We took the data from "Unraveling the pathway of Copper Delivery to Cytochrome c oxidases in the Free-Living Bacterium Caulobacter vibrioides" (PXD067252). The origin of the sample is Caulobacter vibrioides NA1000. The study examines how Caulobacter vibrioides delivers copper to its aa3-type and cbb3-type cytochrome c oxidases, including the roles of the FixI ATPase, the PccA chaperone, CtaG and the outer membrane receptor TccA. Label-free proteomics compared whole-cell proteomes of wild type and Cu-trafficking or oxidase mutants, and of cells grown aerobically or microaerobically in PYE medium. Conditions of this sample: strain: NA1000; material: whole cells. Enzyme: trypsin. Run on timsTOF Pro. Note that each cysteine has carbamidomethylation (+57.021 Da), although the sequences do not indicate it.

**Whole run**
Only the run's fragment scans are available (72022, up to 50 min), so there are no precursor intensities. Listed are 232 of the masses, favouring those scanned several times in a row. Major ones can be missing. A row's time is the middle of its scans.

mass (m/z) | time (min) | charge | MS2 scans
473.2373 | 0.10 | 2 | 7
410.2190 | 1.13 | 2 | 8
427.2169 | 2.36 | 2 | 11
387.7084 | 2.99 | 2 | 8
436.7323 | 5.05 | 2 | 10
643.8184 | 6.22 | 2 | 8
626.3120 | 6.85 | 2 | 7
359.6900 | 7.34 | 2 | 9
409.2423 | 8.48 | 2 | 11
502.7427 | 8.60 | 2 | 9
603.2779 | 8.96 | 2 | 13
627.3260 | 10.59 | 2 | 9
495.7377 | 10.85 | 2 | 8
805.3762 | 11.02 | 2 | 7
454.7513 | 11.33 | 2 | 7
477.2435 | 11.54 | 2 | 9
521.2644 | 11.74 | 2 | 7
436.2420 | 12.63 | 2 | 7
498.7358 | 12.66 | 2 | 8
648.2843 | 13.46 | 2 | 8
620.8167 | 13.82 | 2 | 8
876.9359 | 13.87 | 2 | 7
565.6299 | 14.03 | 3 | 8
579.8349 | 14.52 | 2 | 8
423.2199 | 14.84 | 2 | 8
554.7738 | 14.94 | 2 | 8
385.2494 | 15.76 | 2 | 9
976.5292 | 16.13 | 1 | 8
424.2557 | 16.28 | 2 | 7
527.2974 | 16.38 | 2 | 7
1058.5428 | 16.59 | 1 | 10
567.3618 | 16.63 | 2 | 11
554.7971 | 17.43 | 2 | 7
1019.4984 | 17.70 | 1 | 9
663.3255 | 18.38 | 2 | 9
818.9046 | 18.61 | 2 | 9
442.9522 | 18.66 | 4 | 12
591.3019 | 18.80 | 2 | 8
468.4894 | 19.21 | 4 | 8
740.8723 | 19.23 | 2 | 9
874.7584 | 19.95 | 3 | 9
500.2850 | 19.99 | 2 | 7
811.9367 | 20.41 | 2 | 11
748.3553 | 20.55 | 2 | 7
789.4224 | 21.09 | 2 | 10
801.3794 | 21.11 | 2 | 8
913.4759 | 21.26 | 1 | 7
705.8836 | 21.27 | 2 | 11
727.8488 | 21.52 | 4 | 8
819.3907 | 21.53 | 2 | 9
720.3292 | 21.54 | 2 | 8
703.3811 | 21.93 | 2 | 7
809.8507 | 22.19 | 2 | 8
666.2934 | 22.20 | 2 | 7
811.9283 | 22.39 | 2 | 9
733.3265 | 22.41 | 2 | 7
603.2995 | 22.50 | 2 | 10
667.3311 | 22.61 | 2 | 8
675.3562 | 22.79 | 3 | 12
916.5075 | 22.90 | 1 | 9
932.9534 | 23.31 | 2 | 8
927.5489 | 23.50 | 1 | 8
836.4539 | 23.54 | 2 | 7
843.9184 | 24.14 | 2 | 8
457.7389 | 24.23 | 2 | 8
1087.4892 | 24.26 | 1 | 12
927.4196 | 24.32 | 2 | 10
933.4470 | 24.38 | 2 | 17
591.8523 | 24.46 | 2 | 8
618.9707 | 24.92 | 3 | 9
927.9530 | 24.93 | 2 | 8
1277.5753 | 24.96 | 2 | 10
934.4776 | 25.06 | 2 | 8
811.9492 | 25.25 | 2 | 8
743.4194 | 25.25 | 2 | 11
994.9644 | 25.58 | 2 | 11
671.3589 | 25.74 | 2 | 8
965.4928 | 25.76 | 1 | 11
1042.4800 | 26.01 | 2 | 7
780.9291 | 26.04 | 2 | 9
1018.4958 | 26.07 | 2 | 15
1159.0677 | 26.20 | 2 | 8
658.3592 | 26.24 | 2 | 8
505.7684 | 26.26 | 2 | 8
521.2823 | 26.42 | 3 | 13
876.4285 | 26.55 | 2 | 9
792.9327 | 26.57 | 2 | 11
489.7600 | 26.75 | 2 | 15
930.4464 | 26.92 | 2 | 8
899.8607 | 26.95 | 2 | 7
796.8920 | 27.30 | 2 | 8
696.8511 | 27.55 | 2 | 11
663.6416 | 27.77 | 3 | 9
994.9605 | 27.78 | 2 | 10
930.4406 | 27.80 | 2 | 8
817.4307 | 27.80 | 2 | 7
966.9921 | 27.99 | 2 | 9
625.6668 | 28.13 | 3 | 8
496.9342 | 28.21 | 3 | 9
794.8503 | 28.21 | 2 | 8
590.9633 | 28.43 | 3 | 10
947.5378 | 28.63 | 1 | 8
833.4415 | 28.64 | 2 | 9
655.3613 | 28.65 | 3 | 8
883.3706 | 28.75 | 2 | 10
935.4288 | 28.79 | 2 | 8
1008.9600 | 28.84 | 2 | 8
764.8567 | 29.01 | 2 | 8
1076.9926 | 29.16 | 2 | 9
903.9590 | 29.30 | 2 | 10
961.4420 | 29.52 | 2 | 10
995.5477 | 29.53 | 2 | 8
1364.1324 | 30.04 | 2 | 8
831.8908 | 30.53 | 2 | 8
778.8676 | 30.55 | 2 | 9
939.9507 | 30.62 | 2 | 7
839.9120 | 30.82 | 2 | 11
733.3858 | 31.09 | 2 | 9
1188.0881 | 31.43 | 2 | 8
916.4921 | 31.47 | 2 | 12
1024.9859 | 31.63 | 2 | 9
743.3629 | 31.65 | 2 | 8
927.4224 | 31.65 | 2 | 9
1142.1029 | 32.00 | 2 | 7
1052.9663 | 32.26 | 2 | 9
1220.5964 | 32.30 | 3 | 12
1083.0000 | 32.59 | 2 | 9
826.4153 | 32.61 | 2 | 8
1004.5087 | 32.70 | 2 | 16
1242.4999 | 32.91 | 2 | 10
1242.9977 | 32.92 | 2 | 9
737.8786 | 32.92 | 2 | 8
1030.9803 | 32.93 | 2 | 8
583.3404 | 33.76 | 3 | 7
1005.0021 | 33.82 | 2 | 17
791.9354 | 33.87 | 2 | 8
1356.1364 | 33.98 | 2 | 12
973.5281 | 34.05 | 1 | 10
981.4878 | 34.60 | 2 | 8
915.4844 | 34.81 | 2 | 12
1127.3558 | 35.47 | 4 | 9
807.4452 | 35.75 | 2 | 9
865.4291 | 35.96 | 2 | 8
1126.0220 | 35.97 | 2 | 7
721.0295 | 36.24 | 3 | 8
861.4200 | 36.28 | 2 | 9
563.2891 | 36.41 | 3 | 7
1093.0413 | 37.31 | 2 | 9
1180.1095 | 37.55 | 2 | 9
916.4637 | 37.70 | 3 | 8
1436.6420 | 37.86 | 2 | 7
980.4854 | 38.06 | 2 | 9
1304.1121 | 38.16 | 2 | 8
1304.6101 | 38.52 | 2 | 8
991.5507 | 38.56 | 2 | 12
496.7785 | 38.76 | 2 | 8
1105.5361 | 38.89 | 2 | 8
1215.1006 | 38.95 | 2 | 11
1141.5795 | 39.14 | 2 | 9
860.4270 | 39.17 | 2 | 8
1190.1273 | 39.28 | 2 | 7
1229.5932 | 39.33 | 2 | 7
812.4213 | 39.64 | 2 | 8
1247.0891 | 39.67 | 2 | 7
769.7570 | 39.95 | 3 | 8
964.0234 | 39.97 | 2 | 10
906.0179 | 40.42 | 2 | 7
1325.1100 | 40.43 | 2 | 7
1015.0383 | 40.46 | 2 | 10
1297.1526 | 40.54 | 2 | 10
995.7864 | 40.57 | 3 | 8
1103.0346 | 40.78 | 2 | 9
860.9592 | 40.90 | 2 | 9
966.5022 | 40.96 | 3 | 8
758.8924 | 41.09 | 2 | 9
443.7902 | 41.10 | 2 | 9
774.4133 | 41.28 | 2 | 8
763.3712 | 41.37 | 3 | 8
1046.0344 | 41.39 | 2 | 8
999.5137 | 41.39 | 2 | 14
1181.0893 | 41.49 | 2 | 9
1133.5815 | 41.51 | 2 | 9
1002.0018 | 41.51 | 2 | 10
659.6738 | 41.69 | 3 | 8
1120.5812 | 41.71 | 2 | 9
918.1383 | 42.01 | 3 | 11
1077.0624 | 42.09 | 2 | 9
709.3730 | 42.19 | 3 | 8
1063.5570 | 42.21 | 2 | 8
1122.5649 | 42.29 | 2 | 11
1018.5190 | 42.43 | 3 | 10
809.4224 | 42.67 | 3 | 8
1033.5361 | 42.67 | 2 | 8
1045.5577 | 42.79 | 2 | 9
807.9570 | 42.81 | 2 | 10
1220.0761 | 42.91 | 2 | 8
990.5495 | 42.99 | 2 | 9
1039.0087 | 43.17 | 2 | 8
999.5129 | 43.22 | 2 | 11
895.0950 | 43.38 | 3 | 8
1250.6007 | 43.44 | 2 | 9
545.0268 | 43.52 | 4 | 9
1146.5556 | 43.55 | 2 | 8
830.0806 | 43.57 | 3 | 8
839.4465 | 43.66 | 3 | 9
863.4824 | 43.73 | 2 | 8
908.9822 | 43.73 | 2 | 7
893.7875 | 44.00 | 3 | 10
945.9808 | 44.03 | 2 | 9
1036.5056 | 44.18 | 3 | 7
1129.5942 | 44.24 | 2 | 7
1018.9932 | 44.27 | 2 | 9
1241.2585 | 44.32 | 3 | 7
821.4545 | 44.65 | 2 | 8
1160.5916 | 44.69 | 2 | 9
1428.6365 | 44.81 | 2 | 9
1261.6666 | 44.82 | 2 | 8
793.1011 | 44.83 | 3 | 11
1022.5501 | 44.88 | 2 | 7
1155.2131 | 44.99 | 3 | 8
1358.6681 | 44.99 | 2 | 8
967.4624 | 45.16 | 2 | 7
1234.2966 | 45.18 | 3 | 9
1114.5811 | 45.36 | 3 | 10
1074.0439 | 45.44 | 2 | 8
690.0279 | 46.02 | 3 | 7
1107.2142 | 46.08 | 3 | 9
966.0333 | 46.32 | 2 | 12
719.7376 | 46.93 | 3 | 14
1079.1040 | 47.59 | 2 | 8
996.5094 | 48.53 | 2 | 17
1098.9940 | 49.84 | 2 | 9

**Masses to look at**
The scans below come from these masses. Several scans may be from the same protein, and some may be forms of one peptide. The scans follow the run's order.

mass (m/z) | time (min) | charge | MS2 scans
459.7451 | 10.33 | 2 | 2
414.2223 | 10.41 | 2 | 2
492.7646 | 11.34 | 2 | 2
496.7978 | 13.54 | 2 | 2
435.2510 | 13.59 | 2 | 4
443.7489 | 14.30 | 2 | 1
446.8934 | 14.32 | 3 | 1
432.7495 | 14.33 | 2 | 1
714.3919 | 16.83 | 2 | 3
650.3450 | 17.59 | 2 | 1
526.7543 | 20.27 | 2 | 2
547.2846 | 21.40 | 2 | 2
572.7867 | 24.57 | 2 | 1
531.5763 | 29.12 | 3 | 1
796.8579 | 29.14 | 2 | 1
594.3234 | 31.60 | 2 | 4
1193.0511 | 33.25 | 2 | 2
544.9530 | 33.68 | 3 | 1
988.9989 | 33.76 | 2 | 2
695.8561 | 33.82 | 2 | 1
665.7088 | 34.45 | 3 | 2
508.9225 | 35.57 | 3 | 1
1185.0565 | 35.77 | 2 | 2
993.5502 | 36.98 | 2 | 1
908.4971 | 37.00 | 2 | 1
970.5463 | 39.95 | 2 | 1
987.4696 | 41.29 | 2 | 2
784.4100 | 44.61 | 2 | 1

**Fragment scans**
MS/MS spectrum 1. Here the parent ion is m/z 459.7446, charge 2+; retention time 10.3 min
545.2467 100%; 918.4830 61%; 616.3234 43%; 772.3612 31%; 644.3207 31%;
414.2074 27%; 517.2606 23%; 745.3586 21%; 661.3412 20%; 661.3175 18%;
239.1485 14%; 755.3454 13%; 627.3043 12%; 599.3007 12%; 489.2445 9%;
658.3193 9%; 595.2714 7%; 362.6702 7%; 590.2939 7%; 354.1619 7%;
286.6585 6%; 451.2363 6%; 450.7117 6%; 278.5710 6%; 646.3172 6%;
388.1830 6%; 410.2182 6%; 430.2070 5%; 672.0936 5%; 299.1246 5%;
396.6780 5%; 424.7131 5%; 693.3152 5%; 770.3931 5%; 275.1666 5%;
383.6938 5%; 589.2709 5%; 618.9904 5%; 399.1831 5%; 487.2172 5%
Identified fragments: no assignments
ID: unknown

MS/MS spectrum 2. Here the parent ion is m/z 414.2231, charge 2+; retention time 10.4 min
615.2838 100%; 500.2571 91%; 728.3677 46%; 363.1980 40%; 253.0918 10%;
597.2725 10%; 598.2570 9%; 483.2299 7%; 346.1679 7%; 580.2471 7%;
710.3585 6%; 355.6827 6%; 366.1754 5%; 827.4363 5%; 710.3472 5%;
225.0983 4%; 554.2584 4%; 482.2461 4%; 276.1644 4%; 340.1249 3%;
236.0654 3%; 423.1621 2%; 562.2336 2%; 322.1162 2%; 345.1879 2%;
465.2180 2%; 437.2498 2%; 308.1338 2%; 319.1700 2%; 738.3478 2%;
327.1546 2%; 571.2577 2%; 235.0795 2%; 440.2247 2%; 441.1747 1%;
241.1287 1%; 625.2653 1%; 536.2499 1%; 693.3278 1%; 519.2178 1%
Identified fragments: 225.0983 = internal-HS; 253.0918 = internal-DH; 276.1644 = y2+; 322.1162 = internal-DHS-H2O; 340.1249 = internal-DHS; 345.1879 = y3-H2O+; 346.1679 = y3-NH3+; 355.6827 = y6-H2O++; 363.1980 = y3+; 366.1754 = internal-LDH; 441.1747 = internal-DHST; 482.2461 = y4-H2O+; 483.2299 = y4-NH3+; 500.2571 = y4+; 597.2725 = y5-H2O+; 598.2570 = y5-NH3+; 615.2838 = y5+; 710.3585 = y6-H2O+; 728.3677 = y6+; 827.4363 = precursor+
ID: VLDHSTR - secure
Protein: Small ribosomal subunit protein uS10 (rpsJ, B8H4D3)

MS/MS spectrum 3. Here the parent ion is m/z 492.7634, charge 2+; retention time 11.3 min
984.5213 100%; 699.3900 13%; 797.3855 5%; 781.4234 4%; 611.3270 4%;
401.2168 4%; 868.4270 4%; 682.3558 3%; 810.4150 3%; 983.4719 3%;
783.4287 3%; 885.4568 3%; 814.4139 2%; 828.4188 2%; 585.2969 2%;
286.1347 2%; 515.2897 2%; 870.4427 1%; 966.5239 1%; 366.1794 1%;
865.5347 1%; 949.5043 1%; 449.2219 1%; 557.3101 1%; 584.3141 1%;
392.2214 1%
Identified fragments: 286.1347 = b3+; 401.2168 = y3+; 557.3101 = y4+; 584.3141 = b6+; 611.3270 = y5-NH3+; 682.3558 = y6-NH3+; 699.3900 = y6+; 797.3855 = y7-NH3+; 810.4150 = b8+; 814.4139 = y7+; 868.4270 = y8-NH3+; 885.4568 = y8+; 984.5213 = precursor+
ID: VADAARPER - secure
Protein: Repair PSII family protein (CCNA_03569, A0A0H3CDQ0)

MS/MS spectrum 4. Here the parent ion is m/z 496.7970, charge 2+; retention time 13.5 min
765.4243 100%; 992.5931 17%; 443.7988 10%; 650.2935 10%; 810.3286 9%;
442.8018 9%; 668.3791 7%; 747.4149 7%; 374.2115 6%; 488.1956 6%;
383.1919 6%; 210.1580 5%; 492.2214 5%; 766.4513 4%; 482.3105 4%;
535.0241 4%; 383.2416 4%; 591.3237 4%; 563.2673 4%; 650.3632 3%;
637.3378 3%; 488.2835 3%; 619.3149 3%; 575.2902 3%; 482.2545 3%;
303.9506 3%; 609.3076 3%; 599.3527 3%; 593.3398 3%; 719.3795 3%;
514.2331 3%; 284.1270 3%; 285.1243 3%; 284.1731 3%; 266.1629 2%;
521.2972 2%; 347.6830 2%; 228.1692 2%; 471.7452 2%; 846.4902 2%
Identified fragments: 210.1580 = b2-H2O+; 228.1692 = b2+; 266.1629 = y2-H2O+; 284.1270 = internal-PGE; 284.1731 = y2+; 374.2115 = y7-H2O++; 383.1919 = internal-VPGE; 383.2416 = y3+; 482.3105 = y4+; 488.2835 = precursor-NH3++; 593.3398 = b6-NH3+; 650.3632 = y6-H2O+; 668.3791 = y6+; 747.4149 = y7-H2O+; 765.4243 = y7+; 846.4902 = b8+; 992.5931 = precursor+
ID: KVPGEVVHK - secure
Protein: ADP-heptose--LPS heptosyltransferase (CCNA_00390, A0A0H3C4G4)

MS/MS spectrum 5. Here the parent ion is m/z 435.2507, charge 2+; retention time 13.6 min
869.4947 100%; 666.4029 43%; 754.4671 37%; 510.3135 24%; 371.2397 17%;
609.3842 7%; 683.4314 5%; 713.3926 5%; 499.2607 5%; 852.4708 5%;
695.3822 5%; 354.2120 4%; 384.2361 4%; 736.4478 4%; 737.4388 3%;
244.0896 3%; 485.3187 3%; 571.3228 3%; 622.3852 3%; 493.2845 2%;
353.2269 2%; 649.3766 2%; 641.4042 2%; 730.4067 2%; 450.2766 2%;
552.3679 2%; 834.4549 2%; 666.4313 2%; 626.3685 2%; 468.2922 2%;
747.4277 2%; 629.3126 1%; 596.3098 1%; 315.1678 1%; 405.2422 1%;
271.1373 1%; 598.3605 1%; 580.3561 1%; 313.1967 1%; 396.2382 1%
Identified fragments: 244.0896 = b3+; 313.1967 = internal-GVR; 353.2269 = y3-H2O+; 354.2120 = y3-NH3+; 371.2397 = y3+; 384.2361 = internal-AGVR; 499.2607 = b5+; 510.3135 = y4-NH3+; 596.3098 = b6+; 609.3842 = y5-NH3+; 666.4029 = y6-NH3+; 683.4314 = y6+; 695.3822 = b7+; 737.4388 = y7-NH3+; 754.4671 = y7+; 869.4947 = precursor+
ID: DAGVRPVR - secure
Protein: Lactate 2-monooxygenase (CCNA_01462, A0A0H3C9F1)

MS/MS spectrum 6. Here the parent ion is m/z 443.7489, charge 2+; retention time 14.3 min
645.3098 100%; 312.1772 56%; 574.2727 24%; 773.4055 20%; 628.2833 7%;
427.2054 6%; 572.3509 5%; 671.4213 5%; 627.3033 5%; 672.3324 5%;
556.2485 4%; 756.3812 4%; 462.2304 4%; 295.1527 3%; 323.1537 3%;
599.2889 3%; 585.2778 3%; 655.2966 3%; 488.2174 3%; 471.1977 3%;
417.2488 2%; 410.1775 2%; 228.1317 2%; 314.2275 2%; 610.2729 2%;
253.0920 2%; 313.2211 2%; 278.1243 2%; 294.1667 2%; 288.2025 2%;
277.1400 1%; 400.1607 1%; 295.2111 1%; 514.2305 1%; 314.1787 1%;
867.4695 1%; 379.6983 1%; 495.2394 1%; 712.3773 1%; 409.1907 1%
Identified fragments: 253.0920 = internal-DH; 294.1667 = y2-H2O+; 295.1527 = y2-NH3+; 295.2111 = b3-H2O+; 312.1772 = y2+; 313.2211 = b3+; 400.1607 = internal-FDH; 409.1907 = y3-H2O+; 410.1775 = y3-NH3+; 427.2054 = y3+; 471.1977 = internal-AFDH; 574.2727 = y4+; 627.3033 = y5-H2O+; 628.2833 = y5-NH3+; 645.3098 = y5+; 712.3773 = b6+; 756.3812 = y6-NH3+; 773.4055 = y6+
ID: LKAFDHR - secure
Protein: Small ribosomal subunit protein uS10 (rpsJ, B8H4D3)

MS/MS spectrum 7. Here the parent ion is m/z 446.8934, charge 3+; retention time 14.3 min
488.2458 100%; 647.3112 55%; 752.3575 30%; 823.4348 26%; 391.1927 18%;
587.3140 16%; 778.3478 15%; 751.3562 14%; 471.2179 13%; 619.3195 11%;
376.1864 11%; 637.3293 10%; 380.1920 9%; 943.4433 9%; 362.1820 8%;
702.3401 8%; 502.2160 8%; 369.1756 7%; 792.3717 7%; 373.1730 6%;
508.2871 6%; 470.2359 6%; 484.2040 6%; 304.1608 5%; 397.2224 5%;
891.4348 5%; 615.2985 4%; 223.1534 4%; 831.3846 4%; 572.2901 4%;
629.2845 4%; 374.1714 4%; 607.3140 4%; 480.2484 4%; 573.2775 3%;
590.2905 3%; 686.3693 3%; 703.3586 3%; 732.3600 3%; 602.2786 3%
Identified fragments: no assignments
ID: unidentified
Some peaks fit a peptide that may have been co-isolated: HIQKEDVPSER/3 at m/z 446.56, with 304.1608 = y2+; 391.1927 = y3+; 488.2458 = y4+; 587.3140 = y5+; 702.3401 = y6+; 831.3846 = y7+

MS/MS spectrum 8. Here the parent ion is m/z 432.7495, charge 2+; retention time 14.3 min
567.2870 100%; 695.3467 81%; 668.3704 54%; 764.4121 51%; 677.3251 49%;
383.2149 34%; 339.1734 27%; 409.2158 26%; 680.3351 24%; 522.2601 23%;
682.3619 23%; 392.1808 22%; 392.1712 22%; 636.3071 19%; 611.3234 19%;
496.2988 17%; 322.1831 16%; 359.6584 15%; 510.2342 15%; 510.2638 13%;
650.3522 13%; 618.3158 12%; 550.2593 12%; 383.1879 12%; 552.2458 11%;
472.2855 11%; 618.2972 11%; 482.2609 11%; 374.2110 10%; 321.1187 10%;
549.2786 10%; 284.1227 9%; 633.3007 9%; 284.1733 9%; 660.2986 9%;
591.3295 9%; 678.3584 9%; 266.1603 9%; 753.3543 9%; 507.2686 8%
Identified fragments: 266.1603 = y2-H2O+; 284.1733 = y2+; 374.2110 = y7-H2O++; 383.1879 = b4+; 383.2149 = y7++; 482.2609 = b5+; 650.3522 = y6-H2O+; 668.3704 = y6+
ID: VPGEVVHK - secure
Protein: ADP-heptose--LPS heptosyltransferase (CCNA_00390, A0A0H3C4G4)

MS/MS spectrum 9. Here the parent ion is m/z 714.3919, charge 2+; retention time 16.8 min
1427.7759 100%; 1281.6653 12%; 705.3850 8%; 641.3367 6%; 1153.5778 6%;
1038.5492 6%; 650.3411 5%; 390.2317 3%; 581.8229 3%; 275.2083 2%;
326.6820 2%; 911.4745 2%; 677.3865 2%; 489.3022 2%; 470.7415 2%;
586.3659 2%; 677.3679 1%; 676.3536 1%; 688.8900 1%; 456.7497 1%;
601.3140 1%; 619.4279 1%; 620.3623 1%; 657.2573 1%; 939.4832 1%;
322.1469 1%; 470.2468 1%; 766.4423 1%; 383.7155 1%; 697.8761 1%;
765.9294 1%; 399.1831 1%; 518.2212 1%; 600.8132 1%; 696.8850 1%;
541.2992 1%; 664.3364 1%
Identified fragments: 275.2083 = y2+; 390.2317 = y3+; 470.2468 = b8++; 489.3022 = y4+; 581.8229 = y10-NH3++; 601.3140 = b5-NH3+; 641.3367 = b11++; 705.3850 = precursor-H2O++; 939.4832 = b8+; 1038.5492 = b9+; 1153.5778 = b10+; 1281.6653 = b11+; 1427.7759 = precursor+
ID: FTVNRSPHVDKK - probable
Protein: Small ribosomal subunit protein uS10 (rpsJ, B8H4D3)

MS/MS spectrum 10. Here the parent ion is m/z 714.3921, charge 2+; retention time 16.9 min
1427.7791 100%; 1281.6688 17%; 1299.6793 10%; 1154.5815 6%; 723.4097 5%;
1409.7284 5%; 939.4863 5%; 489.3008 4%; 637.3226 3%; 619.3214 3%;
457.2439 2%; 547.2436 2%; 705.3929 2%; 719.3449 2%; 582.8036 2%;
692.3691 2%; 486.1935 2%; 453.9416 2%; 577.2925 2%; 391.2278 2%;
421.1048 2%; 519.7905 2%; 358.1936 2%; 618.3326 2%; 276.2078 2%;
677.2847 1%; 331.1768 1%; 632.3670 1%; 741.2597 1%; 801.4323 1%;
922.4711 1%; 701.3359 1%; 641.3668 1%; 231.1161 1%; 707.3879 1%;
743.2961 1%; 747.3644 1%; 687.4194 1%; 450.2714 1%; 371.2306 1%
The same precursor as scan 9 and at about the same time. Shared peaks include scan 9's b8+, b11+ and y4+.
Identified fragments: 231.1161 = b2-H2O+; 489.3008 = y4+; 577.2925 = b10++; 618.3326 = b5+; 705.3929 = precursor-H2O++; 723.4097 = y6+; 939.4863 = b8+; 1281.6688 = b11+; 1427.7791 = precursor+
ID: FTVNRSPHVDKK - probable
Protein: Small ribosomal subunit protein uS10 (rpsJ, B8H4D3)

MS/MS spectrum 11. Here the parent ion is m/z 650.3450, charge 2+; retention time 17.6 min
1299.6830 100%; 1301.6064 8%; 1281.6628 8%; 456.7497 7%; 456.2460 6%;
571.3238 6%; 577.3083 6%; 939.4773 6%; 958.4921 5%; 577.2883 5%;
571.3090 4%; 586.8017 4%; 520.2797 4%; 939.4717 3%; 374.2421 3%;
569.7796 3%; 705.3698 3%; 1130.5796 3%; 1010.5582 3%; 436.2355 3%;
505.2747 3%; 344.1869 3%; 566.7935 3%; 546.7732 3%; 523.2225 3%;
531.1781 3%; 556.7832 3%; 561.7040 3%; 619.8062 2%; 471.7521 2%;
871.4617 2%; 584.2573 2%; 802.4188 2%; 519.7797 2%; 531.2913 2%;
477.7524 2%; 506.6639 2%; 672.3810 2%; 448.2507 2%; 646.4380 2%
Identified fragments: 344.1869 = y3-NH3+; 519.7797 = b9++; 577.2883 = b10++; 577.3083 = y5-H2O+; 705.3698 = b6+; 802.4188 = b7+; 939.4773 = b8+; 1299.6830 = precursor+
ID: FTVNRSPHVDK - probable
Protein: Small ribosomal subunit protein uS10 (rpsJ, B8H4D3)

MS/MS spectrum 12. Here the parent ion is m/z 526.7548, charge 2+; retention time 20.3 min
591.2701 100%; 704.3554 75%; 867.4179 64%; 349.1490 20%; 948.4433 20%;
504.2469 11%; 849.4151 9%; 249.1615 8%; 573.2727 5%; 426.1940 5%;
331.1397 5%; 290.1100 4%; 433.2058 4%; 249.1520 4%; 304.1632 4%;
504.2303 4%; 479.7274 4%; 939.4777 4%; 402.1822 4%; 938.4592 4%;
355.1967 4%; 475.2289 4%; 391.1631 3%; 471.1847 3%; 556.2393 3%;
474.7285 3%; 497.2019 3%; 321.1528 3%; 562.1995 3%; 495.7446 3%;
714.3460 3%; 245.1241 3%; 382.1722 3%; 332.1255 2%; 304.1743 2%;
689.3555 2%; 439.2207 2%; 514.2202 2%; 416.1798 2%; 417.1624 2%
Identified fragments: 304.1632 = y2+; 321.1528 = a3+; 331.1397 = b3-H2O+; 332.1255 = b3-NH3+; 349.1490 = b3+; 416.1798 = y3-NH3+; 417.1624 = internal-SAEE; 433.2058 = y3+; 504.2469 = y4+; 573.2727 = y5-H2O+; 591.2701 = y5+; 704.3554 = y6+; 849.4151 = y7-H2O+; 867.4179 = y7+; 938.4592 = y8+
ID: NAYLSAEER - secure
Protein: Pantothenate synthetase (panC, Q9A6C8)

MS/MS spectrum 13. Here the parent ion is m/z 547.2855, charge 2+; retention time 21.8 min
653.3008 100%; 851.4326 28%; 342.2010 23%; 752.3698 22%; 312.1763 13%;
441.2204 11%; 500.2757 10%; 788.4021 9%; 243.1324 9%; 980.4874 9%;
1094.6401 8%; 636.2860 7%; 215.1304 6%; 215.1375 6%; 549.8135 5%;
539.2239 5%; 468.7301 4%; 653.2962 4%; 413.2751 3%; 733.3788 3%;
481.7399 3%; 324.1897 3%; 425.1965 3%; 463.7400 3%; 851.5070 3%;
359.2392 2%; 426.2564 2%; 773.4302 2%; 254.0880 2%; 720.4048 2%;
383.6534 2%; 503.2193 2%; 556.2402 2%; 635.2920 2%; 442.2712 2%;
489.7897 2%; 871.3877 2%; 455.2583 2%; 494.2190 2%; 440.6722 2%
Identified fragments: 215.1375 = a2+; 243.1324 = b2+; 312.1763 = y2+; 324.1897 = b3-H2O+; 342.2010 = b3+; 441.2204 = y3+; 481.7399 = y8-H2O++; 539.2239 = y4-NH3+; 556.2402 = y4+; 635.2920 = y5-H2O+; 636.2860 = y5-NH3+; 653.3008 = y5+; 752.3698 = y6+; 851.4326 = y7+; 980.4874 = y8+
ID: LEVVPDEHR - secure
Protein: Uncharacterized protein (CCNA_02395, A0A0H3C9P1)

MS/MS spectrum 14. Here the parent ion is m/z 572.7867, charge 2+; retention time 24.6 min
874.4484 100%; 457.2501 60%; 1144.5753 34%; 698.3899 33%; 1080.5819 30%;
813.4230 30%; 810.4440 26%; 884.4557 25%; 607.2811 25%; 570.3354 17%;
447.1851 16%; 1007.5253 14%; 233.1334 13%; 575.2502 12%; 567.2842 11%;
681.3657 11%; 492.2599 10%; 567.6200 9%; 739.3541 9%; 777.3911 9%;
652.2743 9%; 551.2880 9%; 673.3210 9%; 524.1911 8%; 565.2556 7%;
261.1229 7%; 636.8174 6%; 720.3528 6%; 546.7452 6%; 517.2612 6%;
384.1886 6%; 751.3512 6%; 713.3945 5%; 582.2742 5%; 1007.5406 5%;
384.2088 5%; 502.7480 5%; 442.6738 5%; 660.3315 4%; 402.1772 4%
Identified fragments: 233.1334 = a2+; 261.1229 = b2+; 447.1851 = b4+; 457.2501 = y4+; 570.3354 = y5+; 575.2502 = b5+; 681.3657 = y6-NH3+; 698.3899 = y6+; 813.4230 = y7+; 884.4557 = y8+; 1144.5753 = precursor+
ID: M(+15.99)LADQIPNAR - probable
Protein: ADP-heptose--LPS heptosyltransferase (CCNA_00390, A0A0H3C4G4)
Probably mixed in: AAEPGLDVM(+15.99)AR/2 at m/z 573.28, with 492.2599 = y4+; 607.2811 = y5+; 777.3911 = y7+; 874.4484 = y8+

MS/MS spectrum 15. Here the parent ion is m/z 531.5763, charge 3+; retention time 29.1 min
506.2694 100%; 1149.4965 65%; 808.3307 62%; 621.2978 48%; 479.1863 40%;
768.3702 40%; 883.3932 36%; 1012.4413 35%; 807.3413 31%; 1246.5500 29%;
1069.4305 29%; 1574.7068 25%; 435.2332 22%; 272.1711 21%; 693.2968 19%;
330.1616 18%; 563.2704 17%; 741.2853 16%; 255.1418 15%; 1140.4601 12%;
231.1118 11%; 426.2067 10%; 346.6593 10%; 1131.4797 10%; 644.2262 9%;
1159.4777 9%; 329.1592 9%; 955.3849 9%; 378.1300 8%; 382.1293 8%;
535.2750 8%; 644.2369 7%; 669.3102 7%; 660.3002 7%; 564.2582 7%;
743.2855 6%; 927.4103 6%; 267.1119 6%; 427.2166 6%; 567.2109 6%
Identified fragments: 255.1418 = y2-NH3+; 272.1711 = y2+; 329.1592 = b3-H2O+; 346.6593 = b6-H2O++; 378.1300 = internal-DFD; 426.2067 = b4-H2O+; 435.2332 = y3+; 479.1863 = internal-PHED; 506.2694 = y4+; 563.2704 = b5-H2O+; 564.2582 = b5-NH3+; 621.2978 = y5+; 693.2968 = b6-NH3+; 741.2853 = internal-PHEDFD; 768.3702 = y6+; 807.3413 = b7-H2O+; 808.3307 = b7-NH3+; 883.3932 = y7+; 955.3849 = b8-NH3+; 1012.4413 = y8+; 1069.4305 = b9-H2O+; 1131.4797 = y9-H2O+; 1140.4601 = b10-H2O+; 1149.4965 = y9+; 1246.5500 = y10+
ID: QFAPHEDFDAYPR - secure
Protein: Pantothenate synthetase (panC, Q9A6C8)

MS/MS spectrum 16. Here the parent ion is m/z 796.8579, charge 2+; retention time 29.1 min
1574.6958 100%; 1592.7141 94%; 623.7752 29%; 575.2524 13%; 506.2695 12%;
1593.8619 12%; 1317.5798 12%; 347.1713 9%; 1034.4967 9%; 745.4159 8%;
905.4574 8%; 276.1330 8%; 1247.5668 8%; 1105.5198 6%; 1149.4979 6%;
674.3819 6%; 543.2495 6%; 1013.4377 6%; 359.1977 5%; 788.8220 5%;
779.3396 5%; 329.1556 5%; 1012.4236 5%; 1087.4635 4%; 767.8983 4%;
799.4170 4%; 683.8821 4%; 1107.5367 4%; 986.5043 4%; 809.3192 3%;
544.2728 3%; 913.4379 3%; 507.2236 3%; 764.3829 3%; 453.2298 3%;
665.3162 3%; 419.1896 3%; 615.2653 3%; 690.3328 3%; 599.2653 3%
The same neutral mass as scan 15, at another charge and at about the same time. Shared peaks include that scan's y4+, y8+ and y9+.
Identified fragments: 276.1330 = b2+; 329.1556 = b3-H2O+; 347.1713 = b3+; 506.2695 = y4+; 575.2524 = y9++; 615.2653 = y10-NH3++; 623.7752 = y10++; 1012.4236 = y8+; 1087.4635 = b9+; 1149.4979 = y9+; 1317.5798 = y11+; 1592.7141 = precursor+
ID: QFAPHEDFDAYPR - probable
Protein: Pantothenate synthetase (panC, Q9A6C8)

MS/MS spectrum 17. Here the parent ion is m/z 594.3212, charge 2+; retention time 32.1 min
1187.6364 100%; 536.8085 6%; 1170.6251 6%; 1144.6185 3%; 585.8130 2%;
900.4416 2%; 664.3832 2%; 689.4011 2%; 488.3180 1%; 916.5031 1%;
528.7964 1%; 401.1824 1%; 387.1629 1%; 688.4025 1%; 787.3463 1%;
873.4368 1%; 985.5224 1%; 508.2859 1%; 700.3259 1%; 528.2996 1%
Identified fragments: 387.1629 = b3+; 488.3180 = y4+; 528.2996 = y9-NH3++; 528.7964 = y9-NH3++ isotope; 536.8085 = y9++; 585.8130 = precursor-NH3++; 688.4025 = y6+; 700.3259 = b6+; 900.4416 = b8+; 916.5031 = y8+; 1187.6364 = precursor+
ID: DRDLAESLIR - probable
Protein: Lactate 2-monooxygenase (CCNA_01462, A0A0H3C9F1)

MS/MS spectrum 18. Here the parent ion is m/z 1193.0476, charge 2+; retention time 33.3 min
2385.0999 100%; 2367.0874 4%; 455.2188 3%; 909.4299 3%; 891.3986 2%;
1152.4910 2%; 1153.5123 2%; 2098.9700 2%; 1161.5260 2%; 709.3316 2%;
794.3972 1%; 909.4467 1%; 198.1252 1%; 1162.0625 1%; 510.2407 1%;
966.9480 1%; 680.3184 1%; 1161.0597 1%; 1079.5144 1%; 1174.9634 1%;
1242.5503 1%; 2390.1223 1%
Identified fragments: 455.2188 = b5+; 510.2407 = y4+; 709.3316 = y7+; 794.3972 = b8+; 909.4299 = b9+; 1152.4910 = y12+; 1161.0597 = precursor-CH4SO++; 2098.9700 = y21+; 2385.0999 = precursor+
ID: QTGPAPELDPQVADDAAAAGM(+15.99)TSR - probable
Protein: Uncharacterized protein (CCNA_01581, A0A0H3C8B7)

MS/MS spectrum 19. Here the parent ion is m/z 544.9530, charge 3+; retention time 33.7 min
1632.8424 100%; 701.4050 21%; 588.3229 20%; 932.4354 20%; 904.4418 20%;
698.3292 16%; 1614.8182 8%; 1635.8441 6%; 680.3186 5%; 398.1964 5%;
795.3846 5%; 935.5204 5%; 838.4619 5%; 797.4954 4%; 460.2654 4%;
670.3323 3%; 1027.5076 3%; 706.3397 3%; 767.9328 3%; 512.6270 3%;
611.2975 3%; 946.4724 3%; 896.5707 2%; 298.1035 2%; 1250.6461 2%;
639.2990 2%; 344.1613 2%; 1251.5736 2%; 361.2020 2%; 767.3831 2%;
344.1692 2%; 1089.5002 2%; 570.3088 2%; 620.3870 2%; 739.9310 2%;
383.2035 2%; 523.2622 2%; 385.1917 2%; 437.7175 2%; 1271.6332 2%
Identified fragments: 344.1692 = y2-NH3+; 361.2020 = y2+; 383.2035 = b3+; 398.1964 = b7++; 460.2654 = y3+; 523.2622 = b9++; 588.3229 = y4+; 611.2975 = b5+; 670.3323 = a6+; 680.3186 = b6-H2O+; 698.3292 = b6+; 701.4050 = y5+; 767.3831 = a7+; 795.3846 = b7+; 838.4619 = y6+; 904.4418 = a8+; 932.4354 = b8+; 935.5204 = y7+; 1027.5076 = b9-H2O+; 1250.6461 = y10+; 1632.8424 = precursor+
ID: PERPMSPHLQVWR - secure
Protein: Succinate dehydrogenase cytochrome b556 subunit (sdhC, A0A0H3CDW7)

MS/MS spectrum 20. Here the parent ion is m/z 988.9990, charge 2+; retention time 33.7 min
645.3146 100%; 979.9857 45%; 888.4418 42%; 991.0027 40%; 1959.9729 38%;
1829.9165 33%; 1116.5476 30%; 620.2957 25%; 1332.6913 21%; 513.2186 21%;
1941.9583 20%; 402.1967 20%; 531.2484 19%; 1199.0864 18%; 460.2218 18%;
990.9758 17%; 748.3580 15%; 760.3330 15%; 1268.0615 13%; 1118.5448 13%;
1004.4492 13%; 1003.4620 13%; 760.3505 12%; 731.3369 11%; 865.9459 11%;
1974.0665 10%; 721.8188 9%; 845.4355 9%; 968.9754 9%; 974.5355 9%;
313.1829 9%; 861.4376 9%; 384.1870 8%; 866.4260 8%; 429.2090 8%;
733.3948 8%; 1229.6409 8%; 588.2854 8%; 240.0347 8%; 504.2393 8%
Identified fragments: 402.1967 = internal-TQTA; 460.2218 = b4-H2O+; 531.2484 = b5-H2O+; 588.2854 = y6+; 620.2957 = b6+; 645.3146 = y7+; 731.3369 = b7-NH3+; 748.3580 = b7+; 760.3330 = y8+; 861.4376 = b8+; 888.4418 = y9+; 974.5355 = b9+; 979.9857 = precursor-H2O++; 1003.4620 = y10+; 1116.5476 = y11+; 1229.6409 = y12+; 1332.6913 = b12+; 1829.9165 = y18+
ID: FTQTAAQLLDKDGPMAGGR - secure
Protein: ADP-heptose--LPS heptosyltransferase (CCNA_00390, A0A0H3C4G4)

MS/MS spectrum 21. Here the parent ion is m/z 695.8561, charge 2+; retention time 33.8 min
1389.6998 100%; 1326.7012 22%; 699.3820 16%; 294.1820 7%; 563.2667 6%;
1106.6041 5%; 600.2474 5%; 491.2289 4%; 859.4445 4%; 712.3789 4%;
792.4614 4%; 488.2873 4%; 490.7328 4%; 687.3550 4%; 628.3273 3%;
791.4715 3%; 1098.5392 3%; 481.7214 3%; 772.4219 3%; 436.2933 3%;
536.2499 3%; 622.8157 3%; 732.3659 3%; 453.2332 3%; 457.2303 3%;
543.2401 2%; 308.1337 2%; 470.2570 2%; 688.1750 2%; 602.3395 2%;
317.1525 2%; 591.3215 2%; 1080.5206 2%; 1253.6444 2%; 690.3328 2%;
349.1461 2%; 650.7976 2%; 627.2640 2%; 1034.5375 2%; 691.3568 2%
Identified fragments: 294.1820 = y2+; 308.1337 = b3-CH4SO+; 349.1461 = b6++; 490.7328 = b9-H2O++; 536.2499 = b5-CH4SO+; 600.2474 = b5+; 687.3550 = precursor-NH3++; 732.3659 = b7-CH4SO+; 791.4715 = y7+; 1106.6041 = y10+; 1253.6444 = y11+
ID: HM(+15.99)SDLPVTTVFK - probable
Protein: ADP-heptose--LPS heptosyltransferase (CCNA_00390, A0A0H3C4G4)

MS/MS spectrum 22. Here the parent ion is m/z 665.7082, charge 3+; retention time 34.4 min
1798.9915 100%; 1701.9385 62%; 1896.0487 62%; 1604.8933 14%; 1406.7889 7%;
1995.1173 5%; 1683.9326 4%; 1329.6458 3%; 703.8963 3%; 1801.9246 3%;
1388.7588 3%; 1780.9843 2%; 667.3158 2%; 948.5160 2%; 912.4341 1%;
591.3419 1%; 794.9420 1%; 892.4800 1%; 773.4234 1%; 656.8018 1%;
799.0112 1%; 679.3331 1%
Identified fragments: 703.8963 = y13++; 948.5160 = y18++; 1388.7588 = y13-H2O+; 1406.7889 = y13+; 1604.8933 = y15+; 1683.9326 = y16-H2O+; 1701.9385 = y16+; 1780.9843 = y17-H2O+; 1798.9915 = y17+; 1896.0487 = y18+; 1995.1173 = precursor+
ID: VPPPPTPEQALALRPANAR - probable
Protein: Cytochrome c5 (CCNA_01276, A0A0H3C914)

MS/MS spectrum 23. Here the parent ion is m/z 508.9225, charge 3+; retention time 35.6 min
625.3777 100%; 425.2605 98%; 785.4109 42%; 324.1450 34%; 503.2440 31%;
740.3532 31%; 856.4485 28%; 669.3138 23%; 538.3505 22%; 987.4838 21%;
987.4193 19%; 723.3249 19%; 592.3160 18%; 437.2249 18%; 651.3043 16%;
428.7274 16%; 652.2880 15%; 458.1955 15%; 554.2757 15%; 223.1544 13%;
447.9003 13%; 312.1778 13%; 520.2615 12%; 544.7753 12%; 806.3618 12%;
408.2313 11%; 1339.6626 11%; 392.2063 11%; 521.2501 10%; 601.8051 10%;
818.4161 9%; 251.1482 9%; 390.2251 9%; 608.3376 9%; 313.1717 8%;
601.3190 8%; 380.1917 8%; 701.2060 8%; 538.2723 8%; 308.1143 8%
Identified fragments: 223.1544 = internal-HI-CO; 251.1482 = internal-HI; 312.1778 = y2+; 324.1450 = b2+; 408.2313 = y3-NH3+; 425.2605 = y3+; 428.7274 = y7++; 437.2249 = b3+; 503.2440 = precursor-NH3+++; 520.2615 = b4-H2O+; 538.2723 = b4+; 538.3505 = y4+; 544.7753 = y9++; 592.3160 = y10-H2O++; 601.3190 = y10++; 625.3777 = y5+; 651.3043 = b5-H2O+; 669.3138 = b5+; 740.3532 = b6+; 785.4109 = y6+; 856.4485 = y7+; 987.4193 = b8+; 987.4838 = y8+
ID: WHITMACSILHR - secure
Protein: Succinate dehydrogenase cytochrome b556 subunit (sdhC, A0A0H3CDW7)

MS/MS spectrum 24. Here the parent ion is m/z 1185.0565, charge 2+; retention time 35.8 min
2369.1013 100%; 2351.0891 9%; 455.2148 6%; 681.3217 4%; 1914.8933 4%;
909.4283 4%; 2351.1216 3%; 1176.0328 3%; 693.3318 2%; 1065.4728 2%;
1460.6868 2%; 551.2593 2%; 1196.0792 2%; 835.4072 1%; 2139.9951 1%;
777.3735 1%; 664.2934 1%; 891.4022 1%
Identified fragments: 551.2593 = y5+; 664.2934 = b7-NH3+; 681.3217 = b7+; 693.3318 = y7+; 777.3735 = b8-NH3+; 835.4072 = y9+; 909.4283 = b9+; 1065.4728 = y11+; 1176.0328 = precursor-H2O++; 1460.6868 = y15+; 1914.8933 = y19+; 2139.9951 = y22+; 2369.1013 = precursor+
ID: QTGPAPELDPQVADDAAAAGMTSR - probable
Protein: Uncharacterized protein (CCNA_01581, A0A0H3C8B7)

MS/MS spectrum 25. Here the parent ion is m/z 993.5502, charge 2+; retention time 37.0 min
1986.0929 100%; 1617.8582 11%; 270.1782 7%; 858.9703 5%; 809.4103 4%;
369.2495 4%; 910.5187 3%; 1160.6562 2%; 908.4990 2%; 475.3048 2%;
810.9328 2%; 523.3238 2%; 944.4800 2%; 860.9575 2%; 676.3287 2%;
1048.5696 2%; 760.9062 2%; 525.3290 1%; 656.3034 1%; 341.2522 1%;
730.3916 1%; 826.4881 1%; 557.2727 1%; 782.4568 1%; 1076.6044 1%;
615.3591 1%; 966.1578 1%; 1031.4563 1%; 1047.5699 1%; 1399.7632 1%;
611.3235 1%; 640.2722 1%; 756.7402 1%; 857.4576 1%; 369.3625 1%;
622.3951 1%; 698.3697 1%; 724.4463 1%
Identified fragments: 270.1782 = b3+; 369.2495 = b4+; 724.4463 = y6+; 760.9062 = y14++; 858.9703 = y16++; 908.4990 = y17++; 910.5187 = y8+; 1047.5699 = y9+; 1076.6044 = b11+; 1160.6562 = y10+; 1617.8582 = y15+; 1986.0929 = precursor+
ID: VAVVPTMGALHEGHLSLVR - probable
Protein: Pantothenate synthetase (panC, Q9A6C8)

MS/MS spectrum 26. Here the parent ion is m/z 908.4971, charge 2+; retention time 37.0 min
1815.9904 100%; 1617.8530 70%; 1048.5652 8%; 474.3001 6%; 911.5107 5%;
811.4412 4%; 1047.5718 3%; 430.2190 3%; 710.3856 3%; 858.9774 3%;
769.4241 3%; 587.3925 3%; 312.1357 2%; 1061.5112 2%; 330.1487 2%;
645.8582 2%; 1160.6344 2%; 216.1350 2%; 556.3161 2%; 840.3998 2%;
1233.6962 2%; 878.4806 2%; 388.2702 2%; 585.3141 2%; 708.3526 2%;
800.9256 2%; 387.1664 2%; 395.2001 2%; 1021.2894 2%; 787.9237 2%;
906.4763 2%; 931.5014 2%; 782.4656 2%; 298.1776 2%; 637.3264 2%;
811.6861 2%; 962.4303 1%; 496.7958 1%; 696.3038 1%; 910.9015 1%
Against scan 25, the neutral mass is about 170.11 Da lighter. The peaks in common include scan 25's y9+, y10+, y15+ and y16++.
Identified fragments: 298.1776 = internal-VPT; 312.1357 = internal-PTM-H2O; 330.1487 = internal-PTM; 474.3001 = y4+; 585.3141 = b6+; 587.3925 = y5+; 710.3856 = y13++; 769.4241 = b8+; 800.9256 = y15-NH3++; 858.9774 = y16++; 906.4763 = b9+; 1047.5718 = y9+; 1160.6344 = y10+; 1617.8530 = y15+; 1815.9904 = precursor+
ID: VVPTMGALHEGHLSLVR - secure
Protein: Pantothenate synthetase (panC, Q9A6C8)

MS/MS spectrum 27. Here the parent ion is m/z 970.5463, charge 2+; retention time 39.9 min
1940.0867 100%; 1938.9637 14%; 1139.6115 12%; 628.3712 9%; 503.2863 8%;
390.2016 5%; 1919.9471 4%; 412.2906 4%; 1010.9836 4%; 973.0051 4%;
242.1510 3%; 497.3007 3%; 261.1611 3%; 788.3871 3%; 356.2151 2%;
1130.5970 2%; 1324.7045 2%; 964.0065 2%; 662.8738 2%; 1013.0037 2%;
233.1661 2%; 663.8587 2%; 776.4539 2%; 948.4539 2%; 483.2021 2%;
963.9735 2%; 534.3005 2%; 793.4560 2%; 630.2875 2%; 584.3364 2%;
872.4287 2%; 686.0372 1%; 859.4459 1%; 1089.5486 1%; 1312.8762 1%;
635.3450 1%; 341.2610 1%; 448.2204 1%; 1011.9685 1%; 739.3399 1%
Identified fragments: 233.1661 = a2+; 261.1611 = b2+; 390.2016 = b3+; 503.2863 = b4+; 628.3712 = y6+; 662.8738 = y13++; 1139.6115 = y11+; 1324.7045 = y13+; 1940.0867 = precursor+
ID: FLEILGKPVAEDPATAIR - probable
Protein: Lactate 2-monooxygenase (CCNA_01462, A0A0H3C9F1)

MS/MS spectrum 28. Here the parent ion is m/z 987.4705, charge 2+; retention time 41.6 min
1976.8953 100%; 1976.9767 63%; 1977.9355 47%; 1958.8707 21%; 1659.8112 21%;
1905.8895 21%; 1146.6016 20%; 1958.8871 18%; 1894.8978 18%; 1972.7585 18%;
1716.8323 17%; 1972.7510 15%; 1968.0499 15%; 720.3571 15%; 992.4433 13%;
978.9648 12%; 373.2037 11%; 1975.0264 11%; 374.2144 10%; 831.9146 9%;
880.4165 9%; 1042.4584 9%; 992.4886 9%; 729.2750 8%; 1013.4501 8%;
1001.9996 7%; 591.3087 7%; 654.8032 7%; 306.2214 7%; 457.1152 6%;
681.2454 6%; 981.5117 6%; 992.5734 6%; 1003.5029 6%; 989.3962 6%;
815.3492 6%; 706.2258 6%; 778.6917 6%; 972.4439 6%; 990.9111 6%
Identified fragments: 373.2037 = y3+; 591.3087 = y5+; 720.3571 = y6+; 729.2750 = b8+; 978.9648 = precursor-NH3++; 1146.6016 = y10+; 1659.8112 = y15+; 1716.8323 = y16+
ID: GEAGPDSDVDVLVEFAPEK - probable
Protein: Nucleotidyltransferase (CCNA_03176, A0A0H3CCG7)

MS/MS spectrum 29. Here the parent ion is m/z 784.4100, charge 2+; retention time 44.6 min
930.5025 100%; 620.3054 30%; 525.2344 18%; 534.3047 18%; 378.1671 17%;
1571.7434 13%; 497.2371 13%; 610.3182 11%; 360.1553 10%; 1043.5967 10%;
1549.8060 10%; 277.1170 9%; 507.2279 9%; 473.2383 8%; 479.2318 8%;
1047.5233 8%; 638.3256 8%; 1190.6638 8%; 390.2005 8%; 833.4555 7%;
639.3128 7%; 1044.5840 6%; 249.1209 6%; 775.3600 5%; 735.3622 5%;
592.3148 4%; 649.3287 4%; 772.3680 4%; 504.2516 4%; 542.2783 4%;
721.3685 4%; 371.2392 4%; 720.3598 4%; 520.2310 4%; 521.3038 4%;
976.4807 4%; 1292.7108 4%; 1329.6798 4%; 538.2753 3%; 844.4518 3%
Identified fragments: 249.1209 = a2+; 277.1170 = b2+; 360.1553 = b3-H2O+; 371.2392 = y3+; 378.1671 = b3+; 497.2371 = a4+; 507.2279 = b4-H2O+; 525.2344 = b4+; 534.3047 = y4+; 620.3054 = b5-H2O+; 638.3256 = b5+; 649.3287 = y5+; 720.3598 = y6+; 735.3622 = b6+; 833.4555 = y7+; 930.5025 = y8+; 1043.5967 = y9+; 1190.6638 = y10+
ID: FETFLPIADYPVR - secure
Protein: DUF2891 domain-containing protein (CCNA_01256, A0A0H3C6W9)

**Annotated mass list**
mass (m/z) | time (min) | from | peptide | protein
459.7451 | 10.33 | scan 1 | unknown | -
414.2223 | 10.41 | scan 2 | VLDHSTR | rpsJ
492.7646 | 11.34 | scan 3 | VADAARPER | Repair PSII family protein (A0A0H3CDQ0)
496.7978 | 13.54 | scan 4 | KVPGEVVHK | ADP-heptose--LPS heptosyltransferase (A0A0H3C4G4)
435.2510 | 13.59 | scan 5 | DAGVRPVR | Lactate 2-monooxygenase (A0A0H3C9F1)
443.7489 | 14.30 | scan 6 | LKAFDHR | rpsJ
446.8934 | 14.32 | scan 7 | unknown | -
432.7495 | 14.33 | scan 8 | VPGEVVHK | ADP-heptose--LPS heptosyltransferase (A0A0H3C4G4)
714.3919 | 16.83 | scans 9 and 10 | FTVNRSPHVDKK | rpsJ
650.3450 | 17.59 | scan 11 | FTVNRSPHVDK | rpsJ
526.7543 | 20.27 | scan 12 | NAYLSAEER | panC
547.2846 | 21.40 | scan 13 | LEVVPDEHR | Uncharacterized protein (A0A0H3C9P1)
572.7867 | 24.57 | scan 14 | M(+15.99)LADQIPNAR | ADP-heptose--LPS heptosyltransferase (A0A0H3C4G4)
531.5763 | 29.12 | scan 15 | QFAPHEDFDAYPR | panC
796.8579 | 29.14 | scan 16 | QFAPHEDFDAYPR | panC
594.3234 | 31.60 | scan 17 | DRDLAESLIR | Lactate 2-monooxygenase (A0A0H3C9F1)
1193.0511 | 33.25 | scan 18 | QTGPAPELDPQVADDAAAAGM(+15.99)TSR | Uncharacterized protein (A0A0H3C8B7)
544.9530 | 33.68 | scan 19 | PERPMSPHLQVWR | sdhC
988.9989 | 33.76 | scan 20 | FTQTAAQLLDKDGPMAGGR | ADP-heptose--LPS heptosyltransferase (A0A0H3C4G4)
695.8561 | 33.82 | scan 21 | HM(+15.99)SDLPVTTVFK | ADP-heptose--LPS heptosyltransferase (A0A0H3C4G4)
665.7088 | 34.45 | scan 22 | VPPPPTPEQALALRPANAR | Cytochrome c5 (A0A0H3C914)
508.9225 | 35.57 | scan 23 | WHITMACSILHR | sdhC
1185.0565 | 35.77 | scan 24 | QTGPAPELDPQVADDAAAAGMTSR | Uncharacterized protein (A0A0H3C8B7)
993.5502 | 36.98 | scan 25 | VAVVPTMGALHEGHLSLVR | panC
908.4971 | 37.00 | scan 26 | VVPTMGALHEGHLSLVR | panC
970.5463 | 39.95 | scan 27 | FLEILGKPVAEDPATAIR | Lactate 2-monooxygenase (A0A0H3C9F1)
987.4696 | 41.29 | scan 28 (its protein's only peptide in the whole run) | GEAGPDSDVDVLVEFAPEK | Nucleotidyltransferase (A0A0H3CCG7) (rests on one peptide)
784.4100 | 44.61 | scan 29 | FETFLPIADYPVR | DUF2891 domain-containing protein (A0A0H3C6W9)

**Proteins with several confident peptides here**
- Scans 2, 6, 9, 10 and 11: 4 peptides of Small ribosomal subunit protein uS10 (rpsJ, B8H4D3). These scans cover residues 10-23 and 49-60 of its 102 residues.
- Scans 4, 8, 14, 20 and 21: 5 peptides of ADP-heptose--LPS heptosyltransferase (CCNA_00390, A0A0H3C4G4). These scans cover residues 28-37, 108-116, 179-197 and 306-317 of its 404 residues.
- Scans 5, 17 and 27: 3 peptides of Lactate 2-monooxygenase (CCNA_01462, A0A0H3C9F1). These scans cover residues 157-166, 214-231 and 380-387 of its 391 residues.
- Scans 12, 15, 16, 25 and 26: 4 peptides of Pantothenate synthetase (panC, Q9A6C8). These scans cover residues 27-45, 64-76 and 191-199 of its 285 residues.
- Scans 19 and 23: 2 peptides of Succinate dehydrogenase cytochrome b556 subunit (sdhC, A0A0H3CDW7). These scans cover residues 9-33 of its 135 residues.